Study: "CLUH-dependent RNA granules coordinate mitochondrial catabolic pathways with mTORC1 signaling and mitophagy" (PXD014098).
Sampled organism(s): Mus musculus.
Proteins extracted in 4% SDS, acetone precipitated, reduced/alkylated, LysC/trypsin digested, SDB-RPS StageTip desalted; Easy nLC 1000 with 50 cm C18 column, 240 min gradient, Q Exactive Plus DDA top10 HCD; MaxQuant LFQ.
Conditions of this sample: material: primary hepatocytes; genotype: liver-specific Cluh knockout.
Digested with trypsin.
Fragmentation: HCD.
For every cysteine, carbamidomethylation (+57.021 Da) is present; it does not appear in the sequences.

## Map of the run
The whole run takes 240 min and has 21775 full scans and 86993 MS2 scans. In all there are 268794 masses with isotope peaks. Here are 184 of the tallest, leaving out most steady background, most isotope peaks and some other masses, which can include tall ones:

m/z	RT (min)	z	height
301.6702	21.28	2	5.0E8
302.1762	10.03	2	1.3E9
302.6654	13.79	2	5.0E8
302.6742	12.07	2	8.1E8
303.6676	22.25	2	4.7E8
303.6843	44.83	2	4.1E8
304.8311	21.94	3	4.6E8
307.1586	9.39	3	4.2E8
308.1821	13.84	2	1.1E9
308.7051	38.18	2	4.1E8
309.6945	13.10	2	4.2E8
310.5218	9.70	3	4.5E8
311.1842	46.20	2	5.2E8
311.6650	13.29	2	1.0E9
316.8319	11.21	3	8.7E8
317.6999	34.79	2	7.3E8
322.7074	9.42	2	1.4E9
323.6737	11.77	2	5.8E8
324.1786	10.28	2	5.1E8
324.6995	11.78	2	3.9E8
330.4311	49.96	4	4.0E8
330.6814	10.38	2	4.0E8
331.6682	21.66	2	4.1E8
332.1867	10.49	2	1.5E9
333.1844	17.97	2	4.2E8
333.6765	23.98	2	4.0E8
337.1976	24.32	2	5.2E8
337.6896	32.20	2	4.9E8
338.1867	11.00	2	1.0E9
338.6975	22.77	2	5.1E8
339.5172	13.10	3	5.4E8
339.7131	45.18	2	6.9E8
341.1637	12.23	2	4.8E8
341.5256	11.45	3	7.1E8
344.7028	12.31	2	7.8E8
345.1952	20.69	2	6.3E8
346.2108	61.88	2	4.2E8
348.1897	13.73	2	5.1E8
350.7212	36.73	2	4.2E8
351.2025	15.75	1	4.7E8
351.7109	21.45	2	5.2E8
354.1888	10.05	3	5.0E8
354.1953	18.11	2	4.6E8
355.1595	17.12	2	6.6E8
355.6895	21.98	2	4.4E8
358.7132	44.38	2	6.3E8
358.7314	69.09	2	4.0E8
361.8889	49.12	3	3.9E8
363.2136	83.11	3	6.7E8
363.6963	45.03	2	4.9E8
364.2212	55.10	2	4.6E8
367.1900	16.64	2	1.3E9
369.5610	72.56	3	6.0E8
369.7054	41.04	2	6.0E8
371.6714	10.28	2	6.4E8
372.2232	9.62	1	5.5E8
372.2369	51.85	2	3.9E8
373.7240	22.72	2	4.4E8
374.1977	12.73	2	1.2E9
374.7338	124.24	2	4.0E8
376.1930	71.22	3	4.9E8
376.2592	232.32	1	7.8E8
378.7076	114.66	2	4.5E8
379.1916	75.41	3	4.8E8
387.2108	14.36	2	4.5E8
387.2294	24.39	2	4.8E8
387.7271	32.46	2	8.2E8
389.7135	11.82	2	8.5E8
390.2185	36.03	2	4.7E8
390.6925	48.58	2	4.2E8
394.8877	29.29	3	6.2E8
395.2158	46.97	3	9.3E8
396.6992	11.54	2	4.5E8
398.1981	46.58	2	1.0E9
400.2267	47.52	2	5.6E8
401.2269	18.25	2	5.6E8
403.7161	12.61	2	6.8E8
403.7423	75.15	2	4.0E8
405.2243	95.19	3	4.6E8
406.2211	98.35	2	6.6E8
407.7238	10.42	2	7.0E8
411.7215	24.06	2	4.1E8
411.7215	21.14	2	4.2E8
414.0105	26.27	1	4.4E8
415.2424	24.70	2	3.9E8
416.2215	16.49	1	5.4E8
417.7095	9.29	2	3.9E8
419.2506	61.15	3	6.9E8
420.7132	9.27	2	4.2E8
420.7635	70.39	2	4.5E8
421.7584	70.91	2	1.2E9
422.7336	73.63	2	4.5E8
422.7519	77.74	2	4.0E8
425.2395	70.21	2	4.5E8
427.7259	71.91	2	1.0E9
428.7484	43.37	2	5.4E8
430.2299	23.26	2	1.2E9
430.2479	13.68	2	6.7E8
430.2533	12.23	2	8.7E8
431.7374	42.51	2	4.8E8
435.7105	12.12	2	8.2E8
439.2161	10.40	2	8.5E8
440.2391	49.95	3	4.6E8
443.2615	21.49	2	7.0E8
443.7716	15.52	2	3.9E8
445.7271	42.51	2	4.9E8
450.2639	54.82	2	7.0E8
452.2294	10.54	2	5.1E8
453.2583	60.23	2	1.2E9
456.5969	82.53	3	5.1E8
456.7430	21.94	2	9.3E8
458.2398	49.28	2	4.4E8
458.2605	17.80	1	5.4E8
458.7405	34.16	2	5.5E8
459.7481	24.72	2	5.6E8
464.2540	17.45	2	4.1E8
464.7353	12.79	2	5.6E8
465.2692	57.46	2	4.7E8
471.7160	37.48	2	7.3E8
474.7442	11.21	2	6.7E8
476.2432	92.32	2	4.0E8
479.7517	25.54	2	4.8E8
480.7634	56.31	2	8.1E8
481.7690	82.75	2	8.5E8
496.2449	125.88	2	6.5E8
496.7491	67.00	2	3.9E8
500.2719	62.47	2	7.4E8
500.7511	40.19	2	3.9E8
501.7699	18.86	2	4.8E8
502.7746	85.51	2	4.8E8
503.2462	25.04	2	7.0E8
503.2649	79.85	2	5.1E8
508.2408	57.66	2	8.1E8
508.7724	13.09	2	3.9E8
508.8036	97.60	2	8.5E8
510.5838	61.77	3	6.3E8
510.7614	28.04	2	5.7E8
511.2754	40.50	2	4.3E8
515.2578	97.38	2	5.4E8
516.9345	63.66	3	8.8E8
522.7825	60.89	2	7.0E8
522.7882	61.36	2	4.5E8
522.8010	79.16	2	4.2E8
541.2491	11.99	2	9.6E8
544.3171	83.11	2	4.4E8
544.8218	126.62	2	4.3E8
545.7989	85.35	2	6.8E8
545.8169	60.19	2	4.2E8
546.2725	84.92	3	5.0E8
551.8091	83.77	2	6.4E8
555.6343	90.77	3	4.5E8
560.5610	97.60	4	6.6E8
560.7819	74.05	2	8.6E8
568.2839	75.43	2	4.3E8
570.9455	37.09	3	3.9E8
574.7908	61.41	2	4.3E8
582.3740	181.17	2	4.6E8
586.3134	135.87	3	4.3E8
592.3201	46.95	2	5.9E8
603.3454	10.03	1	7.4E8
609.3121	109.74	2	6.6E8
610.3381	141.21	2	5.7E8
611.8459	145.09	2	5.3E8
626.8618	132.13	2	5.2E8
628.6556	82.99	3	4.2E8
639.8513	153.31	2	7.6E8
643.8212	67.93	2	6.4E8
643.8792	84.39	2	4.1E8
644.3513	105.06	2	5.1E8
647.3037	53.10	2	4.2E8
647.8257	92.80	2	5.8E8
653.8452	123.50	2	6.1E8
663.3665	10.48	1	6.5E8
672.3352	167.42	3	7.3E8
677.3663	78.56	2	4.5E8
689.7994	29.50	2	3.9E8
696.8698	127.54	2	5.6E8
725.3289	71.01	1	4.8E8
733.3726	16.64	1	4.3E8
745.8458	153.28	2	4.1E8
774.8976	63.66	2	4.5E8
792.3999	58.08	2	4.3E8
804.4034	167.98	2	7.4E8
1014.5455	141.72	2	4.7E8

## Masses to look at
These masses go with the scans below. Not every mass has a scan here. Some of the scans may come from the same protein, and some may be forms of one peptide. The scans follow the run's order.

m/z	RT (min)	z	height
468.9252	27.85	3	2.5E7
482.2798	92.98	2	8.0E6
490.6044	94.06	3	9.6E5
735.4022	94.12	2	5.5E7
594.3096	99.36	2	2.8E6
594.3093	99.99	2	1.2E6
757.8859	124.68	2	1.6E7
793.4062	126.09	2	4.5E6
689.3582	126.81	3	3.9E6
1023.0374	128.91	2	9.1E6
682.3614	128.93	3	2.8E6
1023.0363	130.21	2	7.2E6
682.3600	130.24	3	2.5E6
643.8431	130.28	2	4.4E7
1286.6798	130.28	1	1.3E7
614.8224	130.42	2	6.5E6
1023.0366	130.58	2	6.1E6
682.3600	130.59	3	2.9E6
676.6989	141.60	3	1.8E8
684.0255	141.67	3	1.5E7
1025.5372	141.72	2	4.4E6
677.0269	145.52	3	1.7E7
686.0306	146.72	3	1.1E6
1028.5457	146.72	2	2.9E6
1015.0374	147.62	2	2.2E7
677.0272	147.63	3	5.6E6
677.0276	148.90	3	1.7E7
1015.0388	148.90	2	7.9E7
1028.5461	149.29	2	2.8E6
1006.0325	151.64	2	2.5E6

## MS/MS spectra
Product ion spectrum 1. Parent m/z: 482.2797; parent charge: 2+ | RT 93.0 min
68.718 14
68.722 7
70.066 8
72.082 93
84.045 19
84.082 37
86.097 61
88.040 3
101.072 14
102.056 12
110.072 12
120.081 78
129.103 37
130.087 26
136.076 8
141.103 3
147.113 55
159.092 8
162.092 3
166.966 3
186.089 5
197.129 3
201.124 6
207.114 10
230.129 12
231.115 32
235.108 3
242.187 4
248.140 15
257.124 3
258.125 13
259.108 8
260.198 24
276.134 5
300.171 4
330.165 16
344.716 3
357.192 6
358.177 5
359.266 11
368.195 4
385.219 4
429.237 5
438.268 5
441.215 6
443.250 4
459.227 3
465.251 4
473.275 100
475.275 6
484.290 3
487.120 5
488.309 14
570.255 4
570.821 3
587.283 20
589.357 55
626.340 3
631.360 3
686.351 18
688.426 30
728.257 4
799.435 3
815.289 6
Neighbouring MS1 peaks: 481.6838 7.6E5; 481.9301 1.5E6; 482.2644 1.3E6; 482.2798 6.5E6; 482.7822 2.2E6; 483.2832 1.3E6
Proposed sequence: QFVTEVIK
Reliability: 0.99
Alternatives: none in contention
Annotated peaks: 147.11 y1; 260.20 y2; 359.27 y3; 488.31 y4; 589.36 y5; 688.43 y6; 344.72 y6(2+); 276.13 b2; 129.10 y1-H2O; 130.09 y1-NH3; 242.19 y2-H2O; 258.13 b2-H2O; 259.11 b2-NH3; 357.19 b3-H2O; 358.18 b3-NH3; 459.23 b4-NH3; 587.28 b5-H2O; 686.35 b6-H2O; 799.44 b7-H2O; 101.07 a1; 248.14 a2; 473.28 precursor-H2O(2+); 201.12 int VT; 330.17 int VTE; 429.24 int VTEV; 443.25 int TEVI; 72.08 imm V; 84.05 imm E-H2O; 84.08 imm K-NH3; 86.10 imm L/I; 102.06 imm E; 120.08 imm F

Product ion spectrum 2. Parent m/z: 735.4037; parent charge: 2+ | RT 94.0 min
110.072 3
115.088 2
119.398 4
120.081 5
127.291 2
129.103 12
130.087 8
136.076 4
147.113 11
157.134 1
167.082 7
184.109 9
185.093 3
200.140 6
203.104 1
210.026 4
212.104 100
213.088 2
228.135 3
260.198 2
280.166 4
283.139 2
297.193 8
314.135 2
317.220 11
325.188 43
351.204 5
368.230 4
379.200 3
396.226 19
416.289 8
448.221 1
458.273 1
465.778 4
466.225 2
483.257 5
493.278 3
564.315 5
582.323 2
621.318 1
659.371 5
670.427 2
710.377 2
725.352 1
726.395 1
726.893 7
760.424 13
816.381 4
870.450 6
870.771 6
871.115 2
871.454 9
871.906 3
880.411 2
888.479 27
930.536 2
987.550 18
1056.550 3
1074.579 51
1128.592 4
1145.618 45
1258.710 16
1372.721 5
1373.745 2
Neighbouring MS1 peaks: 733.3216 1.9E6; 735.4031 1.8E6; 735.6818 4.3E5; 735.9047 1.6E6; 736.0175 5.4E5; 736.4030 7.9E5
Proposed sequence: PNIASVQTNEVGLK
Reliability: 0.99
Alternatives: none in contention
Annotated peaks: 147.11 y1; 260.20 y2; 317.22 y3; 416.29 y4; 659.37 y6; 760.42 y7; 888.48 y8; 987.55 y9; 1074.58 y10; 1145.62 y11; 1258.71 y12; 212.10 b2; 325.19 b3; 396.23 b4; 483.26 b5; 582.32 b6; 710.38 b7; 129.10 y1-H2O; 130.09 y1-NH3; 871.45 y8-NH3; 1128.59 y11-NH3; 379.20 b4-NH3; 466.23 b5-NH3; 564.32 b6-H2O; 184.11 a2; 297.19 a3; 368.23 a4; 726.40 precursor-H2O(2+); 726.89 precursor-NH3(2+); 200.14 int NI-CO; 228.14 int NI

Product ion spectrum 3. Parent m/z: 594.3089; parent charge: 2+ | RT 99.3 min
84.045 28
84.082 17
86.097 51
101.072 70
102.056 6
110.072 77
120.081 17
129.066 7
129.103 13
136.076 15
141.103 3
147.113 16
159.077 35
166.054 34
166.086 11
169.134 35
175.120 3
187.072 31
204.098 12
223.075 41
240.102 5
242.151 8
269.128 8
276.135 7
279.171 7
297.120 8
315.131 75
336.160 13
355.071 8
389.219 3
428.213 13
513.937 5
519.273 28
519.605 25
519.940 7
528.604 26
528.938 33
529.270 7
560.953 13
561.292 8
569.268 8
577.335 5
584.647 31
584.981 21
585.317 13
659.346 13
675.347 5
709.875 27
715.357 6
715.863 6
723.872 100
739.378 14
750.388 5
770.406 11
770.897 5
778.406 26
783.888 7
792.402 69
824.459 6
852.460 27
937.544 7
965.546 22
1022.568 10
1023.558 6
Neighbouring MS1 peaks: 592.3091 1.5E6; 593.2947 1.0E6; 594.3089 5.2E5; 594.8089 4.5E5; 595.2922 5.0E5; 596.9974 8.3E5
Proposed sequence: AERPDGLILGM(ox)
Reliability: 0.99
Alternatives: none in contention
Annotated peaks: 166.05 y1; 223.08 y2; 336.16 y3; 569.27 b5; 739.38 b7; 852.46 b8; 965.55 b9; 1022.57 b10; 159.08 y2-CH4SO; 276.14 b5-H2O(2+); 937.54 a9; 84.05 imm E-H2O; 86.10 imm L/I; 102.06 imm E

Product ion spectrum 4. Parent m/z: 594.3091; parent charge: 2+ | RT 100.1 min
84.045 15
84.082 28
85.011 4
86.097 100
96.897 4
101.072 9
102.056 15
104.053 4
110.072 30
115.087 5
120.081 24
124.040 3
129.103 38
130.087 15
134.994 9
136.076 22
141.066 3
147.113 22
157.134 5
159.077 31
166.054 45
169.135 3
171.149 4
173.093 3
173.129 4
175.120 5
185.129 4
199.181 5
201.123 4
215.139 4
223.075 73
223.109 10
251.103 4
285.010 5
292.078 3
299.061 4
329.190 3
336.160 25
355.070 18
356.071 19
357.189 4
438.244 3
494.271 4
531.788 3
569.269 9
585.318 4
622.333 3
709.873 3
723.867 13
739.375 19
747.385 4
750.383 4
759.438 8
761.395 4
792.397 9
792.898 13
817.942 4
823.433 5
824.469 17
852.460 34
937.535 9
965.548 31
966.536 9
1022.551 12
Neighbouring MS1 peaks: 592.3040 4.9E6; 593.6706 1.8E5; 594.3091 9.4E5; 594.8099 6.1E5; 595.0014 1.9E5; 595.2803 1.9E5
The same precursor as scan 3. The peaks in common include that scan's b5, b7, b8, b9, y1, y2 and y3.
Proposed sequence: AERPDGLILGM(ox)
Reliability: 0.99
Alternatives: none in contention
Annotated peaks: 166.05 y1; 223.08 y2; 336.16 y3; 494.27 y9(2+); 357.19 b3; 569.27 b5; 739.38 b7; 852.46 b8; 965.55 b9; 159.08 y2-CH4SO; 173.09 a2; 329.19 a3; 824.47 a8; 84.05 imm E-H2O; 86.10 imm L/I; 102.06 imm E; 104.05 imm M

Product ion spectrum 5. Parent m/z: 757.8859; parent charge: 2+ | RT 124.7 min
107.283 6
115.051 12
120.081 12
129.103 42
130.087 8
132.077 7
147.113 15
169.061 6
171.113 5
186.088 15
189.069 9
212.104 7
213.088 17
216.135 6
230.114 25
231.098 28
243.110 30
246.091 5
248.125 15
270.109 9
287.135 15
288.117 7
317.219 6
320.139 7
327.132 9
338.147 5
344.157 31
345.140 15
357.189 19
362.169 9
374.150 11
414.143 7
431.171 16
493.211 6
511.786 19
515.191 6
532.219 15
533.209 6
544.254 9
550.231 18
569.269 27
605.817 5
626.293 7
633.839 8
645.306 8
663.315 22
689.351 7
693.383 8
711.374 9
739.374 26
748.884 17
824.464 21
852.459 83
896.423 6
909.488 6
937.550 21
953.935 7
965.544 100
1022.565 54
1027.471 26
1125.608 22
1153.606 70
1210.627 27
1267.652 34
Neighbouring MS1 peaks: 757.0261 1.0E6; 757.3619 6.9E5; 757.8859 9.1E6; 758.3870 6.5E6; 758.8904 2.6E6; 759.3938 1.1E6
Relative to scan 4, the neutral mass is about 327.15 Da heavier. Recurring here: that scan's b3, b5, b7, b8 and b9. Moved by the same mass: that scan's y1 to 493.21 (y5 here), y2 to 550.23 (y6 here), y3 to 663.32 (y7 here).
Proposed sequence: AERPDGLILGMGGQT
Reliability: 0.99
Alternatives: none in contention
Annotated peaks: 248.13 y2; 362.17 y4; 493.21 y5; 550.23 y6; 663.32 y7; 357.19 b3; 569.27 b5; 626.29 b6; 739.37 b7; 852.46 b8; 965.54 b9; 1022.57 b10; 511.79 b10(2+); 1153.61 b11; 1210.63 b12; 605.82 b12(2+); 1267.65 b13; 230.11 y2-H2O; 231.10 y2-NH3; 287.14 y3-H2O; 288.12 y3-NH3; 344.16 y4-H2O; 345.14 y4-NH3; 532.22 y6-H2O; 533.21 y6-NH3; 645.31 y7-H2O; 689.35 b14-H2O(2+); 824.46 a8; 937.55 a9; 1125.61 a11; 748.88 precursor-H2O(2+); 115.05 int GG; 171.11 int GL; 186.09 int GQ; 189.07 int GM; 213.09 int PD; 243.11 int GGQ; 246.09 int GMG; 270.11 int PDG; 374.15 int MGGQ

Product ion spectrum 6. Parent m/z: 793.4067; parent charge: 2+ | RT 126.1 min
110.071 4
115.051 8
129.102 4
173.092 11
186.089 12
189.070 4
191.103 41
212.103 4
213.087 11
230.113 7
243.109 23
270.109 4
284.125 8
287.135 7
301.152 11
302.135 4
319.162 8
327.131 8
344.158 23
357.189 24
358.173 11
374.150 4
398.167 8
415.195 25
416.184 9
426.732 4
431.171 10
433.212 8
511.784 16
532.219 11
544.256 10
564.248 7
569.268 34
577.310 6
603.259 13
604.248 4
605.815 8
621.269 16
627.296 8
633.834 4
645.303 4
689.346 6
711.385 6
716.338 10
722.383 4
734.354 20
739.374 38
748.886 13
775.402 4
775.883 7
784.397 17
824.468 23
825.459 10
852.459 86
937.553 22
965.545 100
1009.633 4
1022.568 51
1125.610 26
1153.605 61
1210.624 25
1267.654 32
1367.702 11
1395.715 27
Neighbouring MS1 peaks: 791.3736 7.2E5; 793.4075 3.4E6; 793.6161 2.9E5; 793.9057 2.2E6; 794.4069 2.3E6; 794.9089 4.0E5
Compared with scan 5, the neutral mass is about 71.04 Da heavier. Shared peaks include that scan's b8, b9, b10, b10(2+), b11, b12, b12(2+) and b13. Moved by the same mass: that scan's y2 to 319.16 (y3 here), y4 to 433.21 (y5 here), y5 to 564.25 (y6 here), y6 to 621.27 (y7 here), y7 to 734.35 (y8 here).
Proposed sequence: AERPDGLILGMGGQTA
Reliability: 0.99
Alternatives: none in contention
Annotated peaks: 191.10 y2; 319.16 y3; 433.21 y5; 564.25 y6; 621.27 y7; 734.35 y8; 357.19 b3; 569.27 b5; 739.37 b7; 852.46 b8; 426.73 b8(2+); 965.55 b9; 1022.57 b10; 511.78 b10(2+); 1153.61 b11; 577.31 b11(2+); 1210.62 b12; 605.82 b12(2+); 1267.65 b13; 1395.72 b14; 748.89 b15(2+); 301.15 y3-H2O; 302.14 y3-NH3; 358.17 y4-H2O; 415.20 y5-H2O; 416.18 y5-NH3; 603.26 y7-H2O; 604.25 y7-NH3; 716.34 y8-H2O; 1367.70 y14-H2O; 689.35 b14-H2O(2+); 173.09 a2; 711.39 a7; 824.47 a8; 937.55 a9; 1125.61 a11; 784.40 precursor-H2O(2+); 115.05 int GG; 186.09 int GQ; 189.07 int GM; 212.10 int QT-H2O; 213.09 int PD; 230.11 int QT; 243.11 int GGQ; 270.11 int PDG; 287.14 int GQT; 344.16 int GGQT; 374.15 int MGGQ

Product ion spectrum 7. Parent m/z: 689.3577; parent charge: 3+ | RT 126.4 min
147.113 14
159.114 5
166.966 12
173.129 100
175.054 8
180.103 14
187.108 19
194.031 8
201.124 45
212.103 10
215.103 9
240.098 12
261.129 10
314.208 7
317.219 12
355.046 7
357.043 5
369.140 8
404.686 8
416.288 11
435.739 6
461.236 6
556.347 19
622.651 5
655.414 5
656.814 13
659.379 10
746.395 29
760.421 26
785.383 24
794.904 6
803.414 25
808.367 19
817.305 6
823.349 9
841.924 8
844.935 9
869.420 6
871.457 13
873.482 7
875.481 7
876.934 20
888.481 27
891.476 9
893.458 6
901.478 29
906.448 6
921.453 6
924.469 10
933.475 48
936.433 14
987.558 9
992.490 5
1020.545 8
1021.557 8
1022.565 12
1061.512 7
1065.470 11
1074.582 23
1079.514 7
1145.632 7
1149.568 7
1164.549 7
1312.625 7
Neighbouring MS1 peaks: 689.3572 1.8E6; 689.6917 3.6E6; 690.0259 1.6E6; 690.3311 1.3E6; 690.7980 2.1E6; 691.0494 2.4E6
Proposed sequence: unassigned

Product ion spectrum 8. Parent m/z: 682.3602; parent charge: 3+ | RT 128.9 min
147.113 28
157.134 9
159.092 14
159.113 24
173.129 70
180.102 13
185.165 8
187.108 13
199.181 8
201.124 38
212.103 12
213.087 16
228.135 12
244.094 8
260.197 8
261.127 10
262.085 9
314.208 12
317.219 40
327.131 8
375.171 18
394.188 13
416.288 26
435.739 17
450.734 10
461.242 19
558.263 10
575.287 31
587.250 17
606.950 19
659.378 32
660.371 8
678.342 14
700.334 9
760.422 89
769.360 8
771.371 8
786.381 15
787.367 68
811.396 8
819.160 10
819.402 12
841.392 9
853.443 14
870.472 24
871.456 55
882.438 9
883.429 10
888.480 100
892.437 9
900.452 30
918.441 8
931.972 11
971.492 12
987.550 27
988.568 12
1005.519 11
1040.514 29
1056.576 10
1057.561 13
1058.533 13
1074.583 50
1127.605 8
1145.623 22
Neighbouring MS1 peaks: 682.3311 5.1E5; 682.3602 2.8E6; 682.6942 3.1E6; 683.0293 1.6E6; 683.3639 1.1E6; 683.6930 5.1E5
Compared with scan 2, this peptide measures about 575.27 Da heavier. The peaks in common include that scan's y3, y4, y6, y7, y8, y9, y10 and y11. Shifted by that mass: that scan's b2 to 787.37 (b7 here), b3 to 900.45 (b8 here), b4 to 971.49 (b9 here).
Proposed sequence: TVLM(ox)NPN(deam)IASVQTNEVGLK
Reliability: 0.90
Alternatives: TVLM(ox)N(deam)PNIASVQTNEVGLK, probability 0.05
Annotated peaks (top candidate): 147.11 y1; 260.20 y2; 317.22 y3; 159.11 y3(2+); 416.29 y4; 659.38 y6; 760.42 y7; 888.48 y8; 987.55 y9; 1074.58 y10; 1145.62 y11; 201.12 b2; 314.21 b3; 461.24 b4; 575.29 b5; 787.37 b7; 900.45 b8; 971.49 b9; 870.47 y8-H2O; 871.46 y8-NH3; 435.74 y8-H2O(2+); 1056.58 y10-H2O; 1057.56 y10-NH3; 1127.61 y11-H2O; 558.26 b5-NH3; 769.36 b7-H2O; 882.44 b8-H2O; 883.43 b8-NH3; 1040.51 b10-H2O; 173.13 a2; 187.11 int SV; 212.10 int NP; 213.09 int PN(deam); 228.14 int VQ; 244.09 int NE; 261.13 int LM(ox); 262.09 int M(ox)N; 327.13 int NPN(deam); 375.17 int LM(ox)N

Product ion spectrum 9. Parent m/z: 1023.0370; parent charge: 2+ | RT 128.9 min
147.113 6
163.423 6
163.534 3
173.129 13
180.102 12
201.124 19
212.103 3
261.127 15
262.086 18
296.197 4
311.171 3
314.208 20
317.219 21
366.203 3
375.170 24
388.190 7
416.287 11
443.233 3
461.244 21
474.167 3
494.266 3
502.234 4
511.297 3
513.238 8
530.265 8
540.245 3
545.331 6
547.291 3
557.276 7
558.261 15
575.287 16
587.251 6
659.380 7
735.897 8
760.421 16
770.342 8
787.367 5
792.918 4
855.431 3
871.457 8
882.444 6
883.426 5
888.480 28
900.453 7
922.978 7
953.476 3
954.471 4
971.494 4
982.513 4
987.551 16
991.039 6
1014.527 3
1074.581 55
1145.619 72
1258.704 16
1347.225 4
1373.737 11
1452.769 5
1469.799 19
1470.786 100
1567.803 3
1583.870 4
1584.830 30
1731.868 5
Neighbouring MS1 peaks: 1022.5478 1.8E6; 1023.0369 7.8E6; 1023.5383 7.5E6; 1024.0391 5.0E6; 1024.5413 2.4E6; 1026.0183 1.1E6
The same neutral mass as scan 8, in a different charge state and at about the same time. Shared peaks include that scan's y3, y4, y6, y7, y8, y9, y10 and y11.
Proposed sequence: TVLM(ox)NPN(deam)IASVQTNEVGLK
Reliability: 0.99
Alternatives: none in contention
Annotated peaks: 147.11 y1; 317.22 y3; 416.29 y4; 545.33 y5; 659.38 y6; 760.42 y7; 888.48 y8; 987.55 y9; 1074.58 y10; 1145.62 y11; 1258.70 y12; 1373.74 y13; 1470.79 y14; 735.90 y14(2+); 1584.83 y15; 792.92 y15(2+); 1731.87 y16; 922.98 y17(2+); 201.12 b2; 314.21 b3; 461.24 b4; 575.29 b5; 787.37 b7; 900.45 b8; 971.49 b9; 871.46 y8-NH3; 1452.77 y14-H2O; 1567.80 y15-NH3; 296.20 b3-H2O; 443.23 b4-H2O; 557.28 b5-H2O; 558.26 b5-NH3; 770.34 b7-NH3; 882.44 b8-H2O; 883.43 b8-NH3; 953.48 b9-H2O; 954.47 b9-NH3; 173.13 a2; 547.29 a5; 991.04 precursor-CH4SO(2+); 1014.53 precursor-NH3(2+); 212.10 int NP; 261.13 int LM(ox); 262.09 int M(ox)N; 375.17 int LM(ox)N; 474.17 int M(ox)NPN(deam)

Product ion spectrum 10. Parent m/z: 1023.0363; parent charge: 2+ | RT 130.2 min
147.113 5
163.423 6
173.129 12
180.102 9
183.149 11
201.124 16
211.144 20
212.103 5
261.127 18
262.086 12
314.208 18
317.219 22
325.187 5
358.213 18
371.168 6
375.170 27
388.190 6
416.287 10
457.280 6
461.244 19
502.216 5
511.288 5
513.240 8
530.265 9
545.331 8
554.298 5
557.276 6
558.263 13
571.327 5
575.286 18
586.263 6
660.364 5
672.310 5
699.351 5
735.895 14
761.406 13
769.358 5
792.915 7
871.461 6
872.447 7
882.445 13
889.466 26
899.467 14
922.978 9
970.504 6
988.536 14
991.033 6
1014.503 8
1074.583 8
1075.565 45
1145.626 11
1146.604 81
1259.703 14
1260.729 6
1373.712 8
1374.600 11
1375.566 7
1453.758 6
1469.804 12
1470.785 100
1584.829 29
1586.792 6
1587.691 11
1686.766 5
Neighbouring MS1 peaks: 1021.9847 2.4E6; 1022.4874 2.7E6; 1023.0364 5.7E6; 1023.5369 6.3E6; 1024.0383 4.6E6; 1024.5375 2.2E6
The same neutral mass as scan 8, at another charge. A modification may sit on another residue here, which would move the fragments between the two sites. Shared peaks include scan 8's b2, b3, b4, b5, y1, y3 and y4.
Proposed sequence: TVLM(ox)NPNIASVQTN(deam)EVGLK
Reliability: 0.99
Alternatives: none in contention
Annotated peaks: 147.11 y1; 317.22 y3; 416.29 y4; 545.33 y5; 660.36 y6; 761.41 y7; 889.47 y8; 988.54 y9; 1075.57 y10; 1146.60 y11; 1470.79 y14; 735.90 y14(2+); 1584.83 y15; 792.92 y15(2+); 922.98 y17(2+); 201.12 b2; 314.21 b3; 461.24 b4; 575.29 b5; 899.47 b8; 970.50 b9; 871.46 y8-H2O; 1453.76 y14-NH3; 511.29 b5-CH4SO; 557.28 b5-H2O; 558.26 b5-NH3; 769.36 b7-NH3; 882.45 b8-NH3; 173.13 a2; 991.03 precursor-CH4SO(2+); 212.10 int NP; 261.13 int LM(ox); 262.09 int M(ox)N; 325.19 int PNI; 375.17 int LM(ox)N

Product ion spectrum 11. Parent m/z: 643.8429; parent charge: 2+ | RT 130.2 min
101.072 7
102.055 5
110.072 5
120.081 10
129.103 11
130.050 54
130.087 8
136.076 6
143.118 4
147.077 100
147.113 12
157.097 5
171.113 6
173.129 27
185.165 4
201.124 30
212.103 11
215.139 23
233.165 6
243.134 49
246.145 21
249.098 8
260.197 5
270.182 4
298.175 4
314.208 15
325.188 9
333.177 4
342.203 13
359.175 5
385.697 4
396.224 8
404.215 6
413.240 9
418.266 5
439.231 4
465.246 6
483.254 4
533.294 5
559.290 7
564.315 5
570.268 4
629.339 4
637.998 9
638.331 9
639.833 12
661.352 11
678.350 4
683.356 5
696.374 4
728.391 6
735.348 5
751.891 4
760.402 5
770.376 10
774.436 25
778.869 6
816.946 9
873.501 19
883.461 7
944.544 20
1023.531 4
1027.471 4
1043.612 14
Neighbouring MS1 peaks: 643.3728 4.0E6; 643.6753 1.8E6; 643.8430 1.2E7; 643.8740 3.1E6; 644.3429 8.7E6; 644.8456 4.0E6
Proposed sequence: TVLMNPNIASVQ
Reliability: 0.99
Alternatives: none in contention
Annotated peaks: 147.08 y1; 246.15 y2; 333.18 y3; 404.22 y4; 728.39 y7; 201.12 b2; 314.21 b3; 559.29 b5; 883.46 b8; 130.05 y1-NH3; 638.33 b6-H2O; 1023.53 b10-H2O; 173.13 a2; 212.10 int NP; 325.19 int PNI; 359.18 int LMN; 396.22 int PNIA; 439.23 int NPNI; 483.25 int PNIAS; 101.07 imm Q

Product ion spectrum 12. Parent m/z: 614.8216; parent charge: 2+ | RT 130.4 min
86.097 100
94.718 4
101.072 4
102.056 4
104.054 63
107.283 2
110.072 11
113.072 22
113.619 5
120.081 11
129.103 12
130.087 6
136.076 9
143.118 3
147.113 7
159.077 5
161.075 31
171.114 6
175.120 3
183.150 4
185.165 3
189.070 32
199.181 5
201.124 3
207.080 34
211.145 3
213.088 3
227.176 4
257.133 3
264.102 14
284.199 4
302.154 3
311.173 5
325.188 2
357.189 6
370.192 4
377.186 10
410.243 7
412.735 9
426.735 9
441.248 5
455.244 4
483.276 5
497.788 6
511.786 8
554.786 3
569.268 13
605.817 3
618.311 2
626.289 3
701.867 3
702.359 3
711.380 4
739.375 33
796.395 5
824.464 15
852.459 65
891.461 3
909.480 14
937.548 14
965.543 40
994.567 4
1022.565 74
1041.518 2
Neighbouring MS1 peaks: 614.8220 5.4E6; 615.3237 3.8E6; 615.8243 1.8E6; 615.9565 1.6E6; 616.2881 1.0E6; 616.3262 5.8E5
Compared with scan 5, this peptide measures about 286.13 Da lighter. Recurring here: scan 5's b3, b5, b6, b7, b8, b9, b10 and b10(2+). Moved by the same mass: that scan's y5 to 207.08 (y2 here), y6 to 264.10 (y3 here), y7 to 377.19 (y4 here).
Proposed sequence: AERPDGLILGMG
Reliability: 0.99
Alternatives: none in contention
Annotated peaks: 207.08 y2; 264.10 y3; 377.19 y4; 357.19 b3; 569.27 b5; 626.29 b6; 739.38 b7; 370.19 b7(2+); 852.46 b8; 426.74 b8(2+); 965.54 b9; 483.28 b9(2+); 1022.57 b10; 511.79 b10(2+); 189.07 y2-H2O; 711.38 a7; 824.46 a8; 937.55 a9; 994.57 a10; 605.82 precursor-H2O(2+); 143.12 int GL-CO; 171.11 int GL; 199.18 int LI-CO; 213.09 int PD; 227.18 int LI; 284.20 int GLI; 302.15 int LGM; 86.10 imm L/I; 102.06 imm E; 104.05 imm M

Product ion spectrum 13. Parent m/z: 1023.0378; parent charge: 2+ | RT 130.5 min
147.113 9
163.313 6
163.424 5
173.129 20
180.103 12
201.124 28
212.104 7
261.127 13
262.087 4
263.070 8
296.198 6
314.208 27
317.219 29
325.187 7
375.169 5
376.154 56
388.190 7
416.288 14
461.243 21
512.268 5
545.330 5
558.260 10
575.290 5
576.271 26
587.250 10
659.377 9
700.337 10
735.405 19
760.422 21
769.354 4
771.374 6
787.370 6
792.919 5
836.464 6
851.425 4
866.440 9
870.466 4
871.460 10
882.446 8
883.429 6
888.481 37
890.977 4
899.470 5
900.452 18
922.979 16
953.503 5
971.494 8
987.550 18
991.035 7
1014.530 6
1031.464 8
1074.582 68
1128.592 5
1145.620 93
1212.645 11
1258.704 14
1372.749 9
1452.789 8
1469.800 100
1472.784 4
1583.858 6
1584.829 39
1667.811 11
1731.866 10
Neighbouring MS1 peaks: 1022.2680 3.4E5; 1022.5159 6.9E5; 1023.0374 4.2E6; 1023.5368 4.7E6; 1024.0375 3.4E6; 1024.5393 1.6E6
Same precursor as scan 9, but 2 min later. A modification may sit on another residue here, which would move the fragments between the two sites. The peaks in common include scan 9's y9, y10, y11, y12, y15, y15(2+), y16 and y17(2+).
Proposed sequence: TVLM(ox)N(deam)PNIASVQTNEVGLK
Reliability: 0.99
Alternatives: none in contention
Annotated peaks: 147.11 y1; 317.22 y3; 416.29 y4; 545.33 y5; 659.38 y6; 760.42 y7; 888.48 y8; 987.55 y9; 1074.58 y10; 1145.62 y11; 1258.70 y12; 1372.75 y13; 1469.80 y14; 735.41 y14(2+); 1584.83 y15; 792.92 y15(2+); 1731.87 y16; 866.44 y16(2+); 922.98 y17(2+); 201.12 b2; 314.21 b3; 461.24 b4; 576.27 b5; 787.37 b7; 900.45 b8; 971.49 b9; 870.47 y8-H2O; 871.46 y8-NH3; 1128.59 y11-NH3; 890.98 y17-CH4SO(2+); 296.20 b3-H2O; 558.26 b5-H2O; 769.35 b7-H2O; 882.45 b8-H2O; 883.43 b8-NH3; 173.13 a2; 991.04 precursor-CH4SO(2+); 1014.53 precursor-NH3(2+); 212.10 int PN; 261.13 int LM(ox); 263.07 int M(ox)N(deam); 325.19 int PNI; 376.15 int LM(ox)N(deam)

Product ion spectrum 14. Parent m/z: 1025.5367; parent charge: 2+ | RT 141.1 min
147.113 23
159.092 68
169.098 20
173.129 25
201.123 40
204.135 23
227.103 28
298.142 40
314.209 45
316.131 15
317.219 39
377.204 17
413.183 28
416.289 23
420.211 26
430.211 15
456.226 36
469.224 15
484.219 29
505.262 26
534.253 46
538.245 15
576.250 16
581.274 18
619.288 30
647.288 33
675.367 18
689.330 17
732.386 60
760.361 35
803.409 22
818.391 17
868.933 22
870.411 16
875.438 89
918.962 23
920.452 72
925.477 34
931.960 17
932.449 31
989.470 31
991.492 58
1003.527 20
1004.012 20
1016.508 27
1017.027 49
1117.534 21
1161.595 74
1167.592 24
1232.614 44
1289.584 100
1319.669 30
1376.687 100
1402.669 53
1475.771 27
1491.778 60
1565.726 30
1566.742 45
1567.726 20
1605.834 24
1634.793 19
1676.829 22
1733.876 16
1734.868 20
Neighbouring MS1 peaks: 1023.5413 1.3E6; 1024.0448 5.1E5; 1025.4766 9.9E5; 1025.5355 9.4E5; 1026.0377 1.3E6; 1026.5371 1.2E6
Relative to scan 2, this peptide measures about 580.27 Da heavier. Shared peaks include that scan's y1, y3 and y4.
Proposed sequence: TVLMNPNIASVQTNEVGLK with a sodium ion in place of a proton (+21.982 Da) (unlocalised)
Reliability: 0.90
Alternatives: none in contention
Annotated peaks: 147.11 y1; 317.22 y3; 416.29 y4; 505.26 y9(2+); 1167.59 y11; 1491.78 y14; 1605.83 y15; 803.41 y15(2+); 868.93 y16(2+); 925.48 y17(2+); 201.12 b2; 314.21 b3; 1634.79 b15; 1733.88 b16; 173.13 a2; 1017.03 precursor-NH3(2+); 456.23 int LMNP; 1734.87 b16 13C

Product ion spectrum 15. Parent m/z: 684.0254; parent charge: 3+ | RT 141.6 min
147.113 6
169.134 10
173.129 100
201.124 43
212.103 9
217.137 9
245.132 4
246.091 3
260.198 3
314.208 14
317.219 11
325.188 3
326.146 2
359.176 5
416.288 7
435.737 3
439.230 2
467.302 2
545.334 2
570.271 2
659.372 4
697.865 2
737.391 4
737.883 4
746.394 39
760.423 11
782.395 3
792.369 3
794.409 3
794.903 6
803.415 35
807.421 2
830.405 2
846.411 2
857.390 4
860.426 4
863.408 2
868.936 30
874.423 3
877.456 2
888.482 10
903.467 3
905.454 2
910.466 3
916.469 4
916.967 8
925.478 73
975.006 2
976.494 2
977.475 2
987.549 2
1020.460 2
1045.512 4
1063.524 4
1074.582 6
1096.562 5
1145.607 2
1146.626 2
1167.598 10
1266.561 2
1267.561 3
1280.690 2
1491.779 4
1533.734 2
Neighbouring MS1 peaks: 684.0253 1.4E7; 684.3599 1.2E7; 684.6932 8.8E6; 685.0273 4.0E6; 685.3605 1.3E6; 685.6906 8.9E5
The same neutral mass and time as scan 14, whose b3, y3, y4, y11, y14, y15(2+), y16(2+) and y17(2+) are here too. So it is probably the same peptide, though this scan can't settle it alone.
Proposed sequence: no peptide assigned

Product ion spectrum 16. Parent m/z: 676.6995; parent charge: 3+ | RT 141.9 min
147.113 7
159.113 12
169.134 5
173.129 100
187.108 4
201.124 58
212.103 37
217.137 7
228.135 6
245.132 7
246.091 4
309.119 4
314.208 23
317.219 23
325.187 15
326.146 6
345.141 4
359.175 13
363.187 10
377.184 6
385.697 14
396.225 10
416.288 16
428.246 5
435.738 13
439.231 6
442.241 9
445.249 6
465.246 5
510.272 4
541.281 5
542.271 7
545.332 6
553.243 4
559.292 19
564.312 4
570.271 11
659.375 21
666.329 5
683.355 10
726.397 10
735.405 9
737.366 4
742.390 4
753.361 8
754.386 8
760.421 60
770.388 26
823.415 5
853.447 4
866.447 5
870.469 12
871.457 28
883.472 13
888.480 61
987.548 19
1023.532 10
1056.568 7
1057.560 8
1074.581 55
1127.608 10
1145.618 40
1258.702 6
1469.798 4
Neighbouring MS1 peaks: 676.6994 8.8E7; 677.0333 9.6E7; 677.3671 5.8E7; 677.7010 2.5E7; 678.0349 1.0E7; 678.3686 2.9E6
Compared with scan 14, this peptide measures about 21.98 Da lighter. The peaks in common include scan 14's b2, b3, y1, y3 and y4. Moved by the same mass: that scan's y11 to 1145.62, y14 to 1469.80.
Proposed sequence: TVLMNPNIASVQTNEVGLK
Reliability: 0.99
Alternatives: none in contention
Annotated peaks: 147.11 y1; 317.22 y3; 159.11 y3(2+); 416.29 y4; 545.33 y5; 659.38 y6; 760.42 y7; 888.48 y8; 987.55 y9; 1074.58 y10; 1145.62 y11; 1258.70 y12; 1469.80 y14; 735.41 y14(2+); 201.12 b2; 314.21 b3; 445.25 b4; 559.29 b5; 770.39 b7; 883.47 b8; 870.47 y8-H2O; 871.46 y8-NH3; 435.74 y8-H2O(2+); 1056.57 y10-H2O; 1057.56 y10-NH3; 1127.61 y11-H2O; 564.31 y11-H2O(2+); 726.40 y14-H2O(2+); 541.28 b5-H2O; 753.36 b7-NH3; 866.45 b8-NH3; 1023.53 b10-H2O; 173.13 a2; 742.39 a7; 187.11 int SV; 212.10 int NP; 217.14 int LM-CO; 228.14 int NI; 245.13 int LM; 246.09 int MN; 325.19 int PNI; 326.15 int NPN; 345.14 int TNE; 359.18 int LMN; 396.23 int PNIA; 439.23 int NPNI

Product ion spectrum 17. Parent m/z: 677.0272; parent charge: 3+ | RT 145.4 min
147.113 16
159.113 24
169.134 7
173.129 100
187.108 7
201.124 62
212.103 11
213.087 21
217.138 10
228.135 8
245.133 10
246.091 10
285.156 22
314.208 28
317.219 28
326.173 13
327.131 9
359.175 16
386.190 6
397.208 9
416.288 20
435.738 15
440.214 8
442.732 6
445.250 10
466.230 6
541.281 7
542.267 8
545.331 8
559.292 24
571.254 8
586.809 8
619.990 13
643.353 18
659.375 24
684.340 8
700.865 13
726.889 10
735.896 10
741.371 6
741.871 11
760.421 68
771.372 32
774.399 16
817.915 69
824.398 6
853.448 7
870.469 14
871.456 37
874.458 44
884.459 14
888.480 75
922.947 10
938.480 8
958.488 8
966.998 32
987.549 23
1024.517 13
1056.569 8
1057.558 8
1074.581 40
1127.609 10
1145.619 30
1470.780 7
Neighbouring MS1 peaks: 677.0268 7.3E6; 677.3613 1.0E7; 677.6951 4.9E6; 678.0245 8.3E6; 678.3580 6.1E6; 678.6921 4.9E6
Against scan 16, the neutral mass is about 0.98 Da heavier. Recurring here: that scan's y4, y5, y6, y7, y8, y9, y10 and y11. Shifted by that mass, divided by the ion's charge: scan 16's b7 to 771.37, b8 to 884.46, y14 to 1470.78, y14(2+) to 735.90.
Proposed sequence: TVLMNPN(deam)IASVQTNEVGLK
Reliability: 0.95
Alternatives: none in contention
Annotated peaks: 147.11 y1; 317.22 y3; 159.11 y3(2+); 416.29 y4; 545.33 y5; 659.38 y6; 760.42 y7; 888.48 y8; 987.55 y9; 1074.58 y10; 1145.62 y11; 1470.78 y14; 735.90 y14(2+); 201.12 b2; 314.21 b3; 445.25 b4; 559.29 b5; 771.37 b7; 884.46 b8; 870.47 y8-H2O; 871.46 y8-NH3; 435.74 y8-H2O(2+); 1056.57 y10-H2O; 1057.56 y10-NH3; 1127.61 y11-H2O; 726.89 y14-H2O(2+); 541.28 b5-H2O; 542.27 b5-NH3; 1024.52 b10-H2O; 173.13 a2; 187.11 int SV; 212.10 int NP; 213.09 int PN(deam); 217.14 int LM-CO; 228.14 int VQ; 245.13 int LM; 246.09 int MN; 326.17 int PN(deam)I; 327.13 int NPN(deam); 359.18 int LMN; 397.21 int PN(deam)IA; 440.21 int NPN(deam)I

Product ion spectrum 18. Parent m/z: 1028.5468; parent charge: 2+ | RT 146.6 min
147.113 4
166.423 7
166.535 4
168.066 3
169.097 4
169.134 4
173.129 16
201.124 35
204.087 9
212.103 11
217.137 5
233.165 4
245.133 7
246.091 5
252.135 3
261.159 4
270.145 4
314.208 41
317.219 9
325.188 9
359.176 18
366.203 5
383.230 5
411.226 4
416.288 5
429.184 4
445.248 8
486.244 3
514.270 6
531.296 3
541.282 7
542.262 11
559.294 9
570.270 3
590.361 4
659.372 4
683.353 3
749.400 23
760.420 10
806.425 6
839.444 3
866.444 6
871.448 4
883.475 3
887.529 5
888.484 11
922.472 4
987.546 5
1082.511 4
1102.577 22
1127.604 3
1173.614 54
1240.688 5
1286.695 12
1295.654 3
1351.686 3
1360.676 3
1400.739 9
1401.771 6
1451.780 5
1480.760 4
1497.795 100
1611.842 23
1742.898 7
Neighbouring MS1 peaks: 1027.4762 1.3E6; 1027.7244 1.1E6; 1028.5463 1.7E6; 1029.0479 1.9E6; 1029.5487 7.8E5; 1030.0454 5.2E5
Relative to scan 16, this peptide measures about 28.00 Da heavier. The peaks in common include that scan's b8, y1, y3, y4, y6, y7, y8 and y9. Shifted by that mass, divided by the ion's charge: scan 16's y10 to 1102.58, y11 to 1173.61, y12 to 1286.70, y14 to 1497.80, y14(2+) to 749.40.
Proposed sequence: TVLMNPNIAS(fo)VQTNEVGLK
Reliability: 0.90
Alternatives: none in contention
Annotated peaks: 147.11 y1; 317.22 y3; 416.29 y4; 659.37 y6; 760.42 y7; 888.48 y8; 987.55 y9; 1102.58 y10; 1173.61 y11; 1286.70 y12; 1400.74 y13; 1497.80 y14; 749.40 y14(2+); 1611.84 y15; 806.43 y15(2+); 1742.90 y16; 201.12 b2; 314.21 b3; 445.25 b4; 559.29 b5; 883.48 b8; 871.45 y8-NH3; 1480.76 y14-NH3; 541.28 b5-H2O; 542.26 b5-NH3; 866.44 b8-NH3; 173.13 a2; 531.30 a5; 212.10 int NP; 217.14 int LM-CO; 245.13 int LM; 246.09 int MN; 325.19 int PNI; 359.18 int LMN

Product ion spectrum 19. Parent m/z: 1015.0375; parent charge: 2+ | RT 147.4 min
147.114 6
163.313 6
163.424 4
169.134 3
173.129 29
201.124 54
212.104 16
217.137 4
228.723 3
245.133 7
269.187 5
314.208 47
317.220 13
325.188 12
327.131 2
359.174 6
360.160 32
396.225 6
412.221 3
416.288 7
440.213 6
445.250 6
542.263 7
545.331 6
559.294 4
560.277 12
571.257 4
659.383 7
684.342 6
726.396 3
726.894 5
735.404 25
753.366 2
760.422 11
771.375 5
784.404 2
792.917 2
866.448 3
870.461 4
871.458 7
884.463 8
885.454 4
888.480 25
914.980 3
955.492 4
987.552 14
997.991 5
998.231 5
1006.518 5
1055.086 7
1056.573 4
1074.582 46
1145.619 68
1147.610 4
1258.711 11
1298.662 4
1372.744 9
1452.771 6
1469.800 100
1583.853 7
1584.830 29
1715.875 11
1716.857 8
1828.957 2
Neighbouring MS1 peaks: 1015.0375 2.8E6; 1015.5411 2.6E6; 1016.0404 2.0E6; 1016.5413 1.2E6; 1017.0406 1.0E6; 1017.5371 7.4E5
The same neutral mass as scan 17, at another charge, but 2 min later. A modification may sit on another residue here, which would move the fragments between the two sites. The peaks in common include scan 17's y3, y4, y5, y7, y8, y9, y10 and y11.
Proposed sequence: TVLMN(deam)PNIASVQTNEVGLK
Reliability: 0.99
Alternatives: none in contention
Annotated peaks: 147.11 y1; 317.22 y3; 416.29 y4; 545.33 y5; 760.42 y7; 888.48 y8; 987.55 y9; 1074.58 y10; 1145.62 y11; 1258.71 y12; 1372.74 y13; 1469.80 y14; 735.40 y14(2+); 1584.83 y15; 792.92 y15(2+); 1715.88 y16; 1828.96 y17; 914.98 y17(2+); 201.12 b2; 314.21 b3; 445.25 b4; 560.28 b5; 771.38 b7; 884.46 b8; 955.49 b9; 871.46 y8-NH3; 1056.57 y10-H2O; 1452.77 y14-NH3; 726.40 y14-H2O(2+); 726.89 y14-NH3(2+); 784.40 y15-NH3(2+); 542.26 b5-H2O; 753.37 b7-H2O; 866.45 b8-H2O; 173.13 a2; 1006.52 precursor-NH3(2+); 212.10 int PN; 217.14 int LM-CO; 245.13 int LM; 325.19 int PNI; 327.13 int N(deam)PN; 360.16 int LMN(deam); 396.23 int PNIA; 440.21 int N(deam)PNI

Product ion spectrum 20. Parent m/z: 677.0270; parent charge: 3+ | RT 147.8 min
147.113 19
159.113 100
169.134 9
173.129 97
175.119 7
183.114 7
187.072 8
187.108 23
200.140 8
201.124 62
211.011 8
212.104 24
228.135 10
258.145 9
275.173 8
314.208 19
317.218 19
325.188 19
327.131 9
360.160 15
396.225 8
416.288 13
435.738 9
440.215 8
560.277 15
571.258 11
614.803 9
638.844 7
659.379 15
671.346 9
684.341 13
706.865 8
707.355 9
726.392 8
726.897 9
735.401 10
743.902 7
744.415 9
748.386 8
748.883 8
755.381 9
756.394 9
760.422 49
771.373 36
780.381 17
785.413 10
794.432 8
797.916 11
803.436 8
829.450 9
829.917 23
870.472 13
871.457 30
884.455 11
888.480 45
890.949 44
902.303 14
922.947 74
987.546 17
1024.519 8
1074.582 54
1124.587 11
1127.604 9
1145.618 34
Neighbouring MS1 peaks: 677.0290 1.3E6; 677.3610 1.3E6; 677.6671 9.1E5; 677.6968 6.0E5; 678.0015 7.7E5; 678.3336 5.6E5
Same precursor as scan 17, but 2 min later. A modification may sit on another residue here, which would move the fragments between the two sites. Shared peaks include that scan's y3(2+), y4, y6, y7, y8, y9, y10 and y11.
Proposed sequence: TVLMN(deam)PNIASVQTNEVGLK
Reliability: 0.95
Alternatives: none in contention
Annotated peaks: 147.11 y1; 317.22 y3; 159.11 y3(2+); 416.29 y4; 659.38 y6; 760.42 y7; 888.48 y8; 987.55 y9; 1074.58 y10; 1145.62 y11; 735.40 y14(2+); 201.12 b2; 314.21 b3; 560.28 b5; 771.37 b7; 884.46 b8; 870.47 y8-H2O; 871.46 y8-NH3; 435.74 y8-H2O(2+); 1127.60 y11-H2O; 726.39 y14-H2O(2+); 183.11 b2-H2O; 1024.52 b10-H2O; 173.13 a2; 671.35 precursor-NH3(3+); 187.11 int SV; 200.14 int NI-CO; 212.10 int PN; 228.14 int NI; 258.15 int ASV; 325.19 int PNI; 327.13 int N(deam)PN; 360.16 int LMN(deam); 396.23 int PNIA; 440.22 int N(deam)PNI; 726.90 y14-H2O(2+) 13C

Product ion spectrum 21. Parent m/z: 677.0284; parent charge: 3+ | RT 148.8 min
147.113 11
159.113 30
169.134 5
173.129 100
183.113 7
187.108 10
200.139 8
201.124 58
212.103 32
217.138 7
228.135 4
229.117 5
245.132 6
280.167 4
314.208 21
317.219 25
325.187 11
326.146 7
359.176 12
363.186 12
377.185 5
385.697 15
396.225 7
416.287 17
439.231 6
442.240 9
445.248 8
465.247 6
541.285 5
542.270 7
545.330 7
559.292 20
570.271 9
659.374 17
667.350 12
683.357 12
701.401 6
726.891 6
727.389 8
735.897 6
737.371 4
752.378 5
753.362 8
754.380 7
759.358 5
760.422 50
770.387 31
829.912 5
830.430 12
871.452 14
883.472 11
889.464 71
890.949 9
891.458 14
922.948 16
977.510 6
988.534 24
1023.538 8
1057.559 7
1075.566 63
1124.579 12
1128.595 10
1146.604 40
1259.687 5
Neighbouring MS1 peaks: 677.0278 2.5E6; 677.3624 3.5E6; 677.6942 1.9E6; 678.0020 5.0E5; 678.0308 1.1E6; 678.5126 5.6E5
Same neutral mass as scan 19, at another charge. A modification may sit on another residue here, which would move the fragments between the two sites. The peaks in common include that scan's b2, b3, b4, y1, y3, y4, y5 and y7.
Proposed sequence: TVLMNPNIASVQ(deam)TNEVGLK
Reliability: 0.99
Alternatives: none in contention
Annotated peaks: 147.11 y1; 317.22 y3; 159.11 y3(2+); 416.29 y4; 545.33 y5; 659.37 y6; 760.42 y7; 889.46 y8; 988.53 y9; 1075.57 y10; 1146.60 y11; 1259.69 y12; 735.90 y14(2+); 201.12 b2; 314.21 b3; 445.25 b4; 559.29 b5; 770.39 b7; 883.47 b8; 871.45 y8-H2O; 1057.56 y10-H2O; 1128.60 y11-H2O; 726.89 y14-H2O(2+); 727.39 y14-NH3(2+); 183.11 b2-H2O; 541.29 b5-H2O; 542.27 b5-NH3; 752.38 b7-H2O; 753.36 b7-NH3; 1023.54 b10-H2O; 173.13 a2; 187.11 int SV; 200.14 int NI-CO; 212.10 int NP; 217.14 int LM-CO; 228.14 int NI; 229.12 int VQ(deam); 245.13 int LM; 325.19 int PNI; 326.15 int NPN; 359.18 int LMN; 396.23 int PNIA; 439.23 int NPNI

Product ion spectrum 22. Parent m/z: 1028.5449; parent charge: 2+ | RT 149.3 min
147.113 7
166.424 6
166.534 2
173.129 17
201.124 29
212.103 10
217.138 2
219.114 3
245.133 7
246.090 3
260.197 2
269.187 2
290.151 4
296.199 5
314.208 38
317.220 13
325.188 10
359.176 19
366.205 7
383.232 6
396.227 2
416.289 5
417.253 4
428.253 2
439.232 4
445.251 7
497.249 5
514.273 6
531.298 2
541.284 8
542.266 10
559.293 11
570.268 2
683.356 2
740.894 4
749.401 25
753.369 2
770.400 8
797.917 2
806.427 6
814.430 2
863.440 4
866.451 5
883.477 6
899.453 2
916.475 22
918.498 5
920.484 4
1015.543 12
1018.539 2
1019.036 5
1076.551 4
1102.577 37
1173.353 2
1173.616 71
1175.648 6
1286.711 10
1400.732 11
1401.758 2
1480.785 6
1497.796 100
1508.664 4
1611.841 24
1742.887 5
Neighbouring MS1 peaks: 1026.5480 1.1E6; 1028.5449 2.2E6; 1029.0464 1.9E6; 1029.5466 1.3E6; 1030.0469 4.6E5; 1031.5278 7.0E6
Same precursor as scan 18, but 3 min later. A modification may sit on another residue here, which would move the fragments between the two sites. Recurring here: scan 18's y11, y12, y13, y14, y14(2+), y15, y15(2+) and y16.
Proposed sequence: TVLMNPNIASVQT(fo)NEVGLK
Reliability: 0.85
Alternatives: none in contention
Annotated peaks: 147.11 y1; 260.20 y2; 317.22 y3; 416.29 y4; 916.48 y8; 1015.54 y9; 1102.58 y10; 1173.62 y11; 1286.71 y12; 1400.73 y13; 1497.80 y14; 749.40 y14(2+); 1611.84 y15; 806.43 y15(2+); 1742.89 y16; 201.12 b2; 314.21 b3; 445.25 b4; 559.29 b5; 883.48 b8; 899.45 y8-NH3; 1480.79 y14-NH3; 740.89 y14-NH3(2+); 797.92 y15-NH3(2+); 863.44 y16-NH3(2+); 296.20 b3-H2O; 541.28 b5-H2O; 542.27 b5-NH3; 753.37 b7-NH3; 866.45 b8-NH3; 173.13 a2; 417.25 a4; 531.30 a5; 212.10 int NP; 217.14 int LM-CO; 245.13 int LM; 246.09 int MN; 325.19 int PNI; 359.18 int LMN; 396.23 int PNIA; 439.23 int NPNI

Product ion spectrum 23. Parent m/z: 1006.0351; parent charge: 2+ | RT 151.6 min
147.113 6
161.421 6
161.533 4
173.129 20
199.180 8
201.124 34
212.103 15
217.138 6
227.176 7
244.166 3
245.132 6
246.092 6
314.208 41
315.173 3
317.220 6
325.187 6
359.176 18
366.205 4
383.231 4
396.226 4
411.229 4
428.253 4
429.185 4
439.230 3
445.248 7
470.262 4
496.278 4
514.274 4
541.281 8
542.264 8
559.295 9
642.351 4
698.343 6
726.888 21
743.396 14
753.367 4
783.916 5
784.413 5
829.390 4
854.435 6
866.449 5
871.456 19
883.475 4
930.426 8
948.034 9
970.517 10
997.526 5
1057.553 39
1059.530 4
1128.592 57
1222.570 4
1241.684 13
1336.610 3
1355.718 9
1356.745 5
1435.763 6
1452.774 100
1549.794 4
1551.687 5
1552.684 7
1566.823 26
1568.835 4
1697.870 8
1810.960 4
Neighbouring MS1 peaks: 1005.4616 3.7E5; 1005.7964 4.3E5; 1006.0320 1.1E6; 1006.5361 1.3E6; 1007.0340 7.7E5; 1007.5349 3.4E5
Relative to scan 16, the neutral mass is about 17.02 Da lighter. The peaks in common include that scan's b2, b3, b4, b5, b8, y1 and y3. Moved by the same mass: that scan's y6 to 642.35, y7 to 743.40, y8 to 871.46, y9 to 970.52, y10 to 1057.55.
Proposed sequence: TVLMNPNIASVQTN(-nh3)EVGLK
Reliability: 0.70
Alternatives: none in contention
Annotated peaks: 147.11 y1; 317.22 y3; 642.35 y6; 743.40 y7; 871.46 y8; 970.52 y9; 1057.55 y10; 1128.59 y11; 1241.68 y12; 1355.72 y13; 1452.77 y14; 726.89 y14(2+); 1566.82 y15; 783.92 y15(2+); 1697.87 y16; 1810.96 y17; 201.12 b2; 314.21 b3; 445.25 b4; 559.30 b5; 883.48 b8; 854.44 y8-NH3; 1435.76 y14-NH3; 1549.79 y15-NH3; 541.28 b5-H2O; 542.26 b5-NH3; 753.37 b7-NH3; 866.45 b8-NH3; 173.13 a2; 997.53 precursor-NH3(2+); 212.10 int NP; 217.14 int LM-CO; 245.13 int LM; 246.09 int MN; 325.19 int PNI; 359.18 int LMN; 396.23 int PNIA; 439.23 int NPNI; 784.41 y15(2+) 13C

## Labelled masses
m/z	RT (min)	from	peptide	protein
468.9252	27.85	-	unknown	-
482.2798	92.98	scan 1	QFVTEVIK	Cps1
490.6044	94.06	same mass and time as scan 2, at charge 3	PNIASVQTNEVGLK	Cps1
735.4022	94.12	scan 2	PNIASVQTNEVGLK	Cps1
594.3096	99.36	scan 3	AERPDGLILGM(ox)	Cps1
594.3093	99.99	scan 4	AERPDGLILGM(ox)	Cps1
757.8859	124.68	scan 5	AERPDGLILGMGGQT	Cps1
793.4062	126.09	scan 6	AERPDGLILGMGGQTA	Cps1
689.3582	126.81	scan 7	unknown	-
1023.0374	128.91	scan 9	TVLM(ox)NPN(deam)IASVQTNEVGLK	Cps1
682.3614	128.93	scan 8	TVLM(ox)NPN(deam)IASVQTNEVGLK (site uncertain)	Cps1
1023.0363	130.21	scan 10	TVLM(ox)NPNIASVQTN(deam)EVGLK	Cps1
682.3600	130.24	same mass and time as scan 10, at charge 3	TVLM(ox)NPNIASVQTN(deam)EVGLK	Cps1
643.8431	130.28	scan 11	TVLMNPNIASVQ	Cps1
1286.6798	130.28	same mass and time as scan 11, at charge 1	TVLMNPNIASVQ	Cps1
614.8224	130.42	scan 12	AERPDGLILGMG	Cps1
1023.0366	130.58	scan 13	TVLM(ox)N(deam)PNIASVQTNEVGLK	Cps1
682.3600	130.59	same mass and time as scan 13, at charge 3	TVLM(ox)N(deam)PNIASVQTNEVGLK	Cps1
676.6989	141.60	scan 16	TVLMNPNIASVQTNEVGLK	Cps1
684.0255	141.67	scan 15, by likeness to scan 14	TVLMNPNIASVQTNEVGLK with a sodium ion in place of a proton (+21.982 Da) (unlocalised)	Cps1
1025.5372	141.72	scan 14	TVLMNPNIASVQTNEVGLK plus a sodium ion in place of a proton (+21.982 Da), site not determined	Cps1
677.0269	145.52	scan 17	TVLMNPN(deam)IASVQTNEVGLK	Cps1
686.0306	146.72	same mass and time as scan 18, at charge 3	TVLMNPNIAS(fo)VQTNEVGLK	Cps1
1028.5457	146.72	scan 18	TVLMNPNIAS(fo)VQTNEVGLK	Cps1
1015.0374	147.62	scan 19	TVLMN(deam)PNIASVQTNEVGLK	Cps1
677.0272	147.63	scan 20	TVLMN(deam)PNIASVQTNEVGLK	Cps1
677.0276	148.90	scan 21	TVLMNPNIASVQ(deam)TNEVGLK	Cps1
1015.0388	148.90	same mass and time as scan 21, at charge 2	TVLMNPNIASVQ(deam)TNEVGLK	Cps1
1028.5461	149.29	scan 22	TVLMNPNIASVQT(fo)NEVGLK	Cps1
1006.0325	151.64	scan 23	TVLMNPNIASVQTN(-nh3)EVGLK (uncertain)	Cps1, if the peptide is right

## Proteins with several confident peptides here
- Scans 1, 2, 3, 4, 5, 6, 8, 9, 10, 11, 12, 13, 14, 16, 17, 18, 19, 20, 21 and 22: 8 peptides of Carbamoyl-phosphate synthase [ammonia], mitochondrial (Cps1, Q8C196). These scans cover residues 459-477 and 490-513 of its 1500 residues. Scan 23 may belong here too.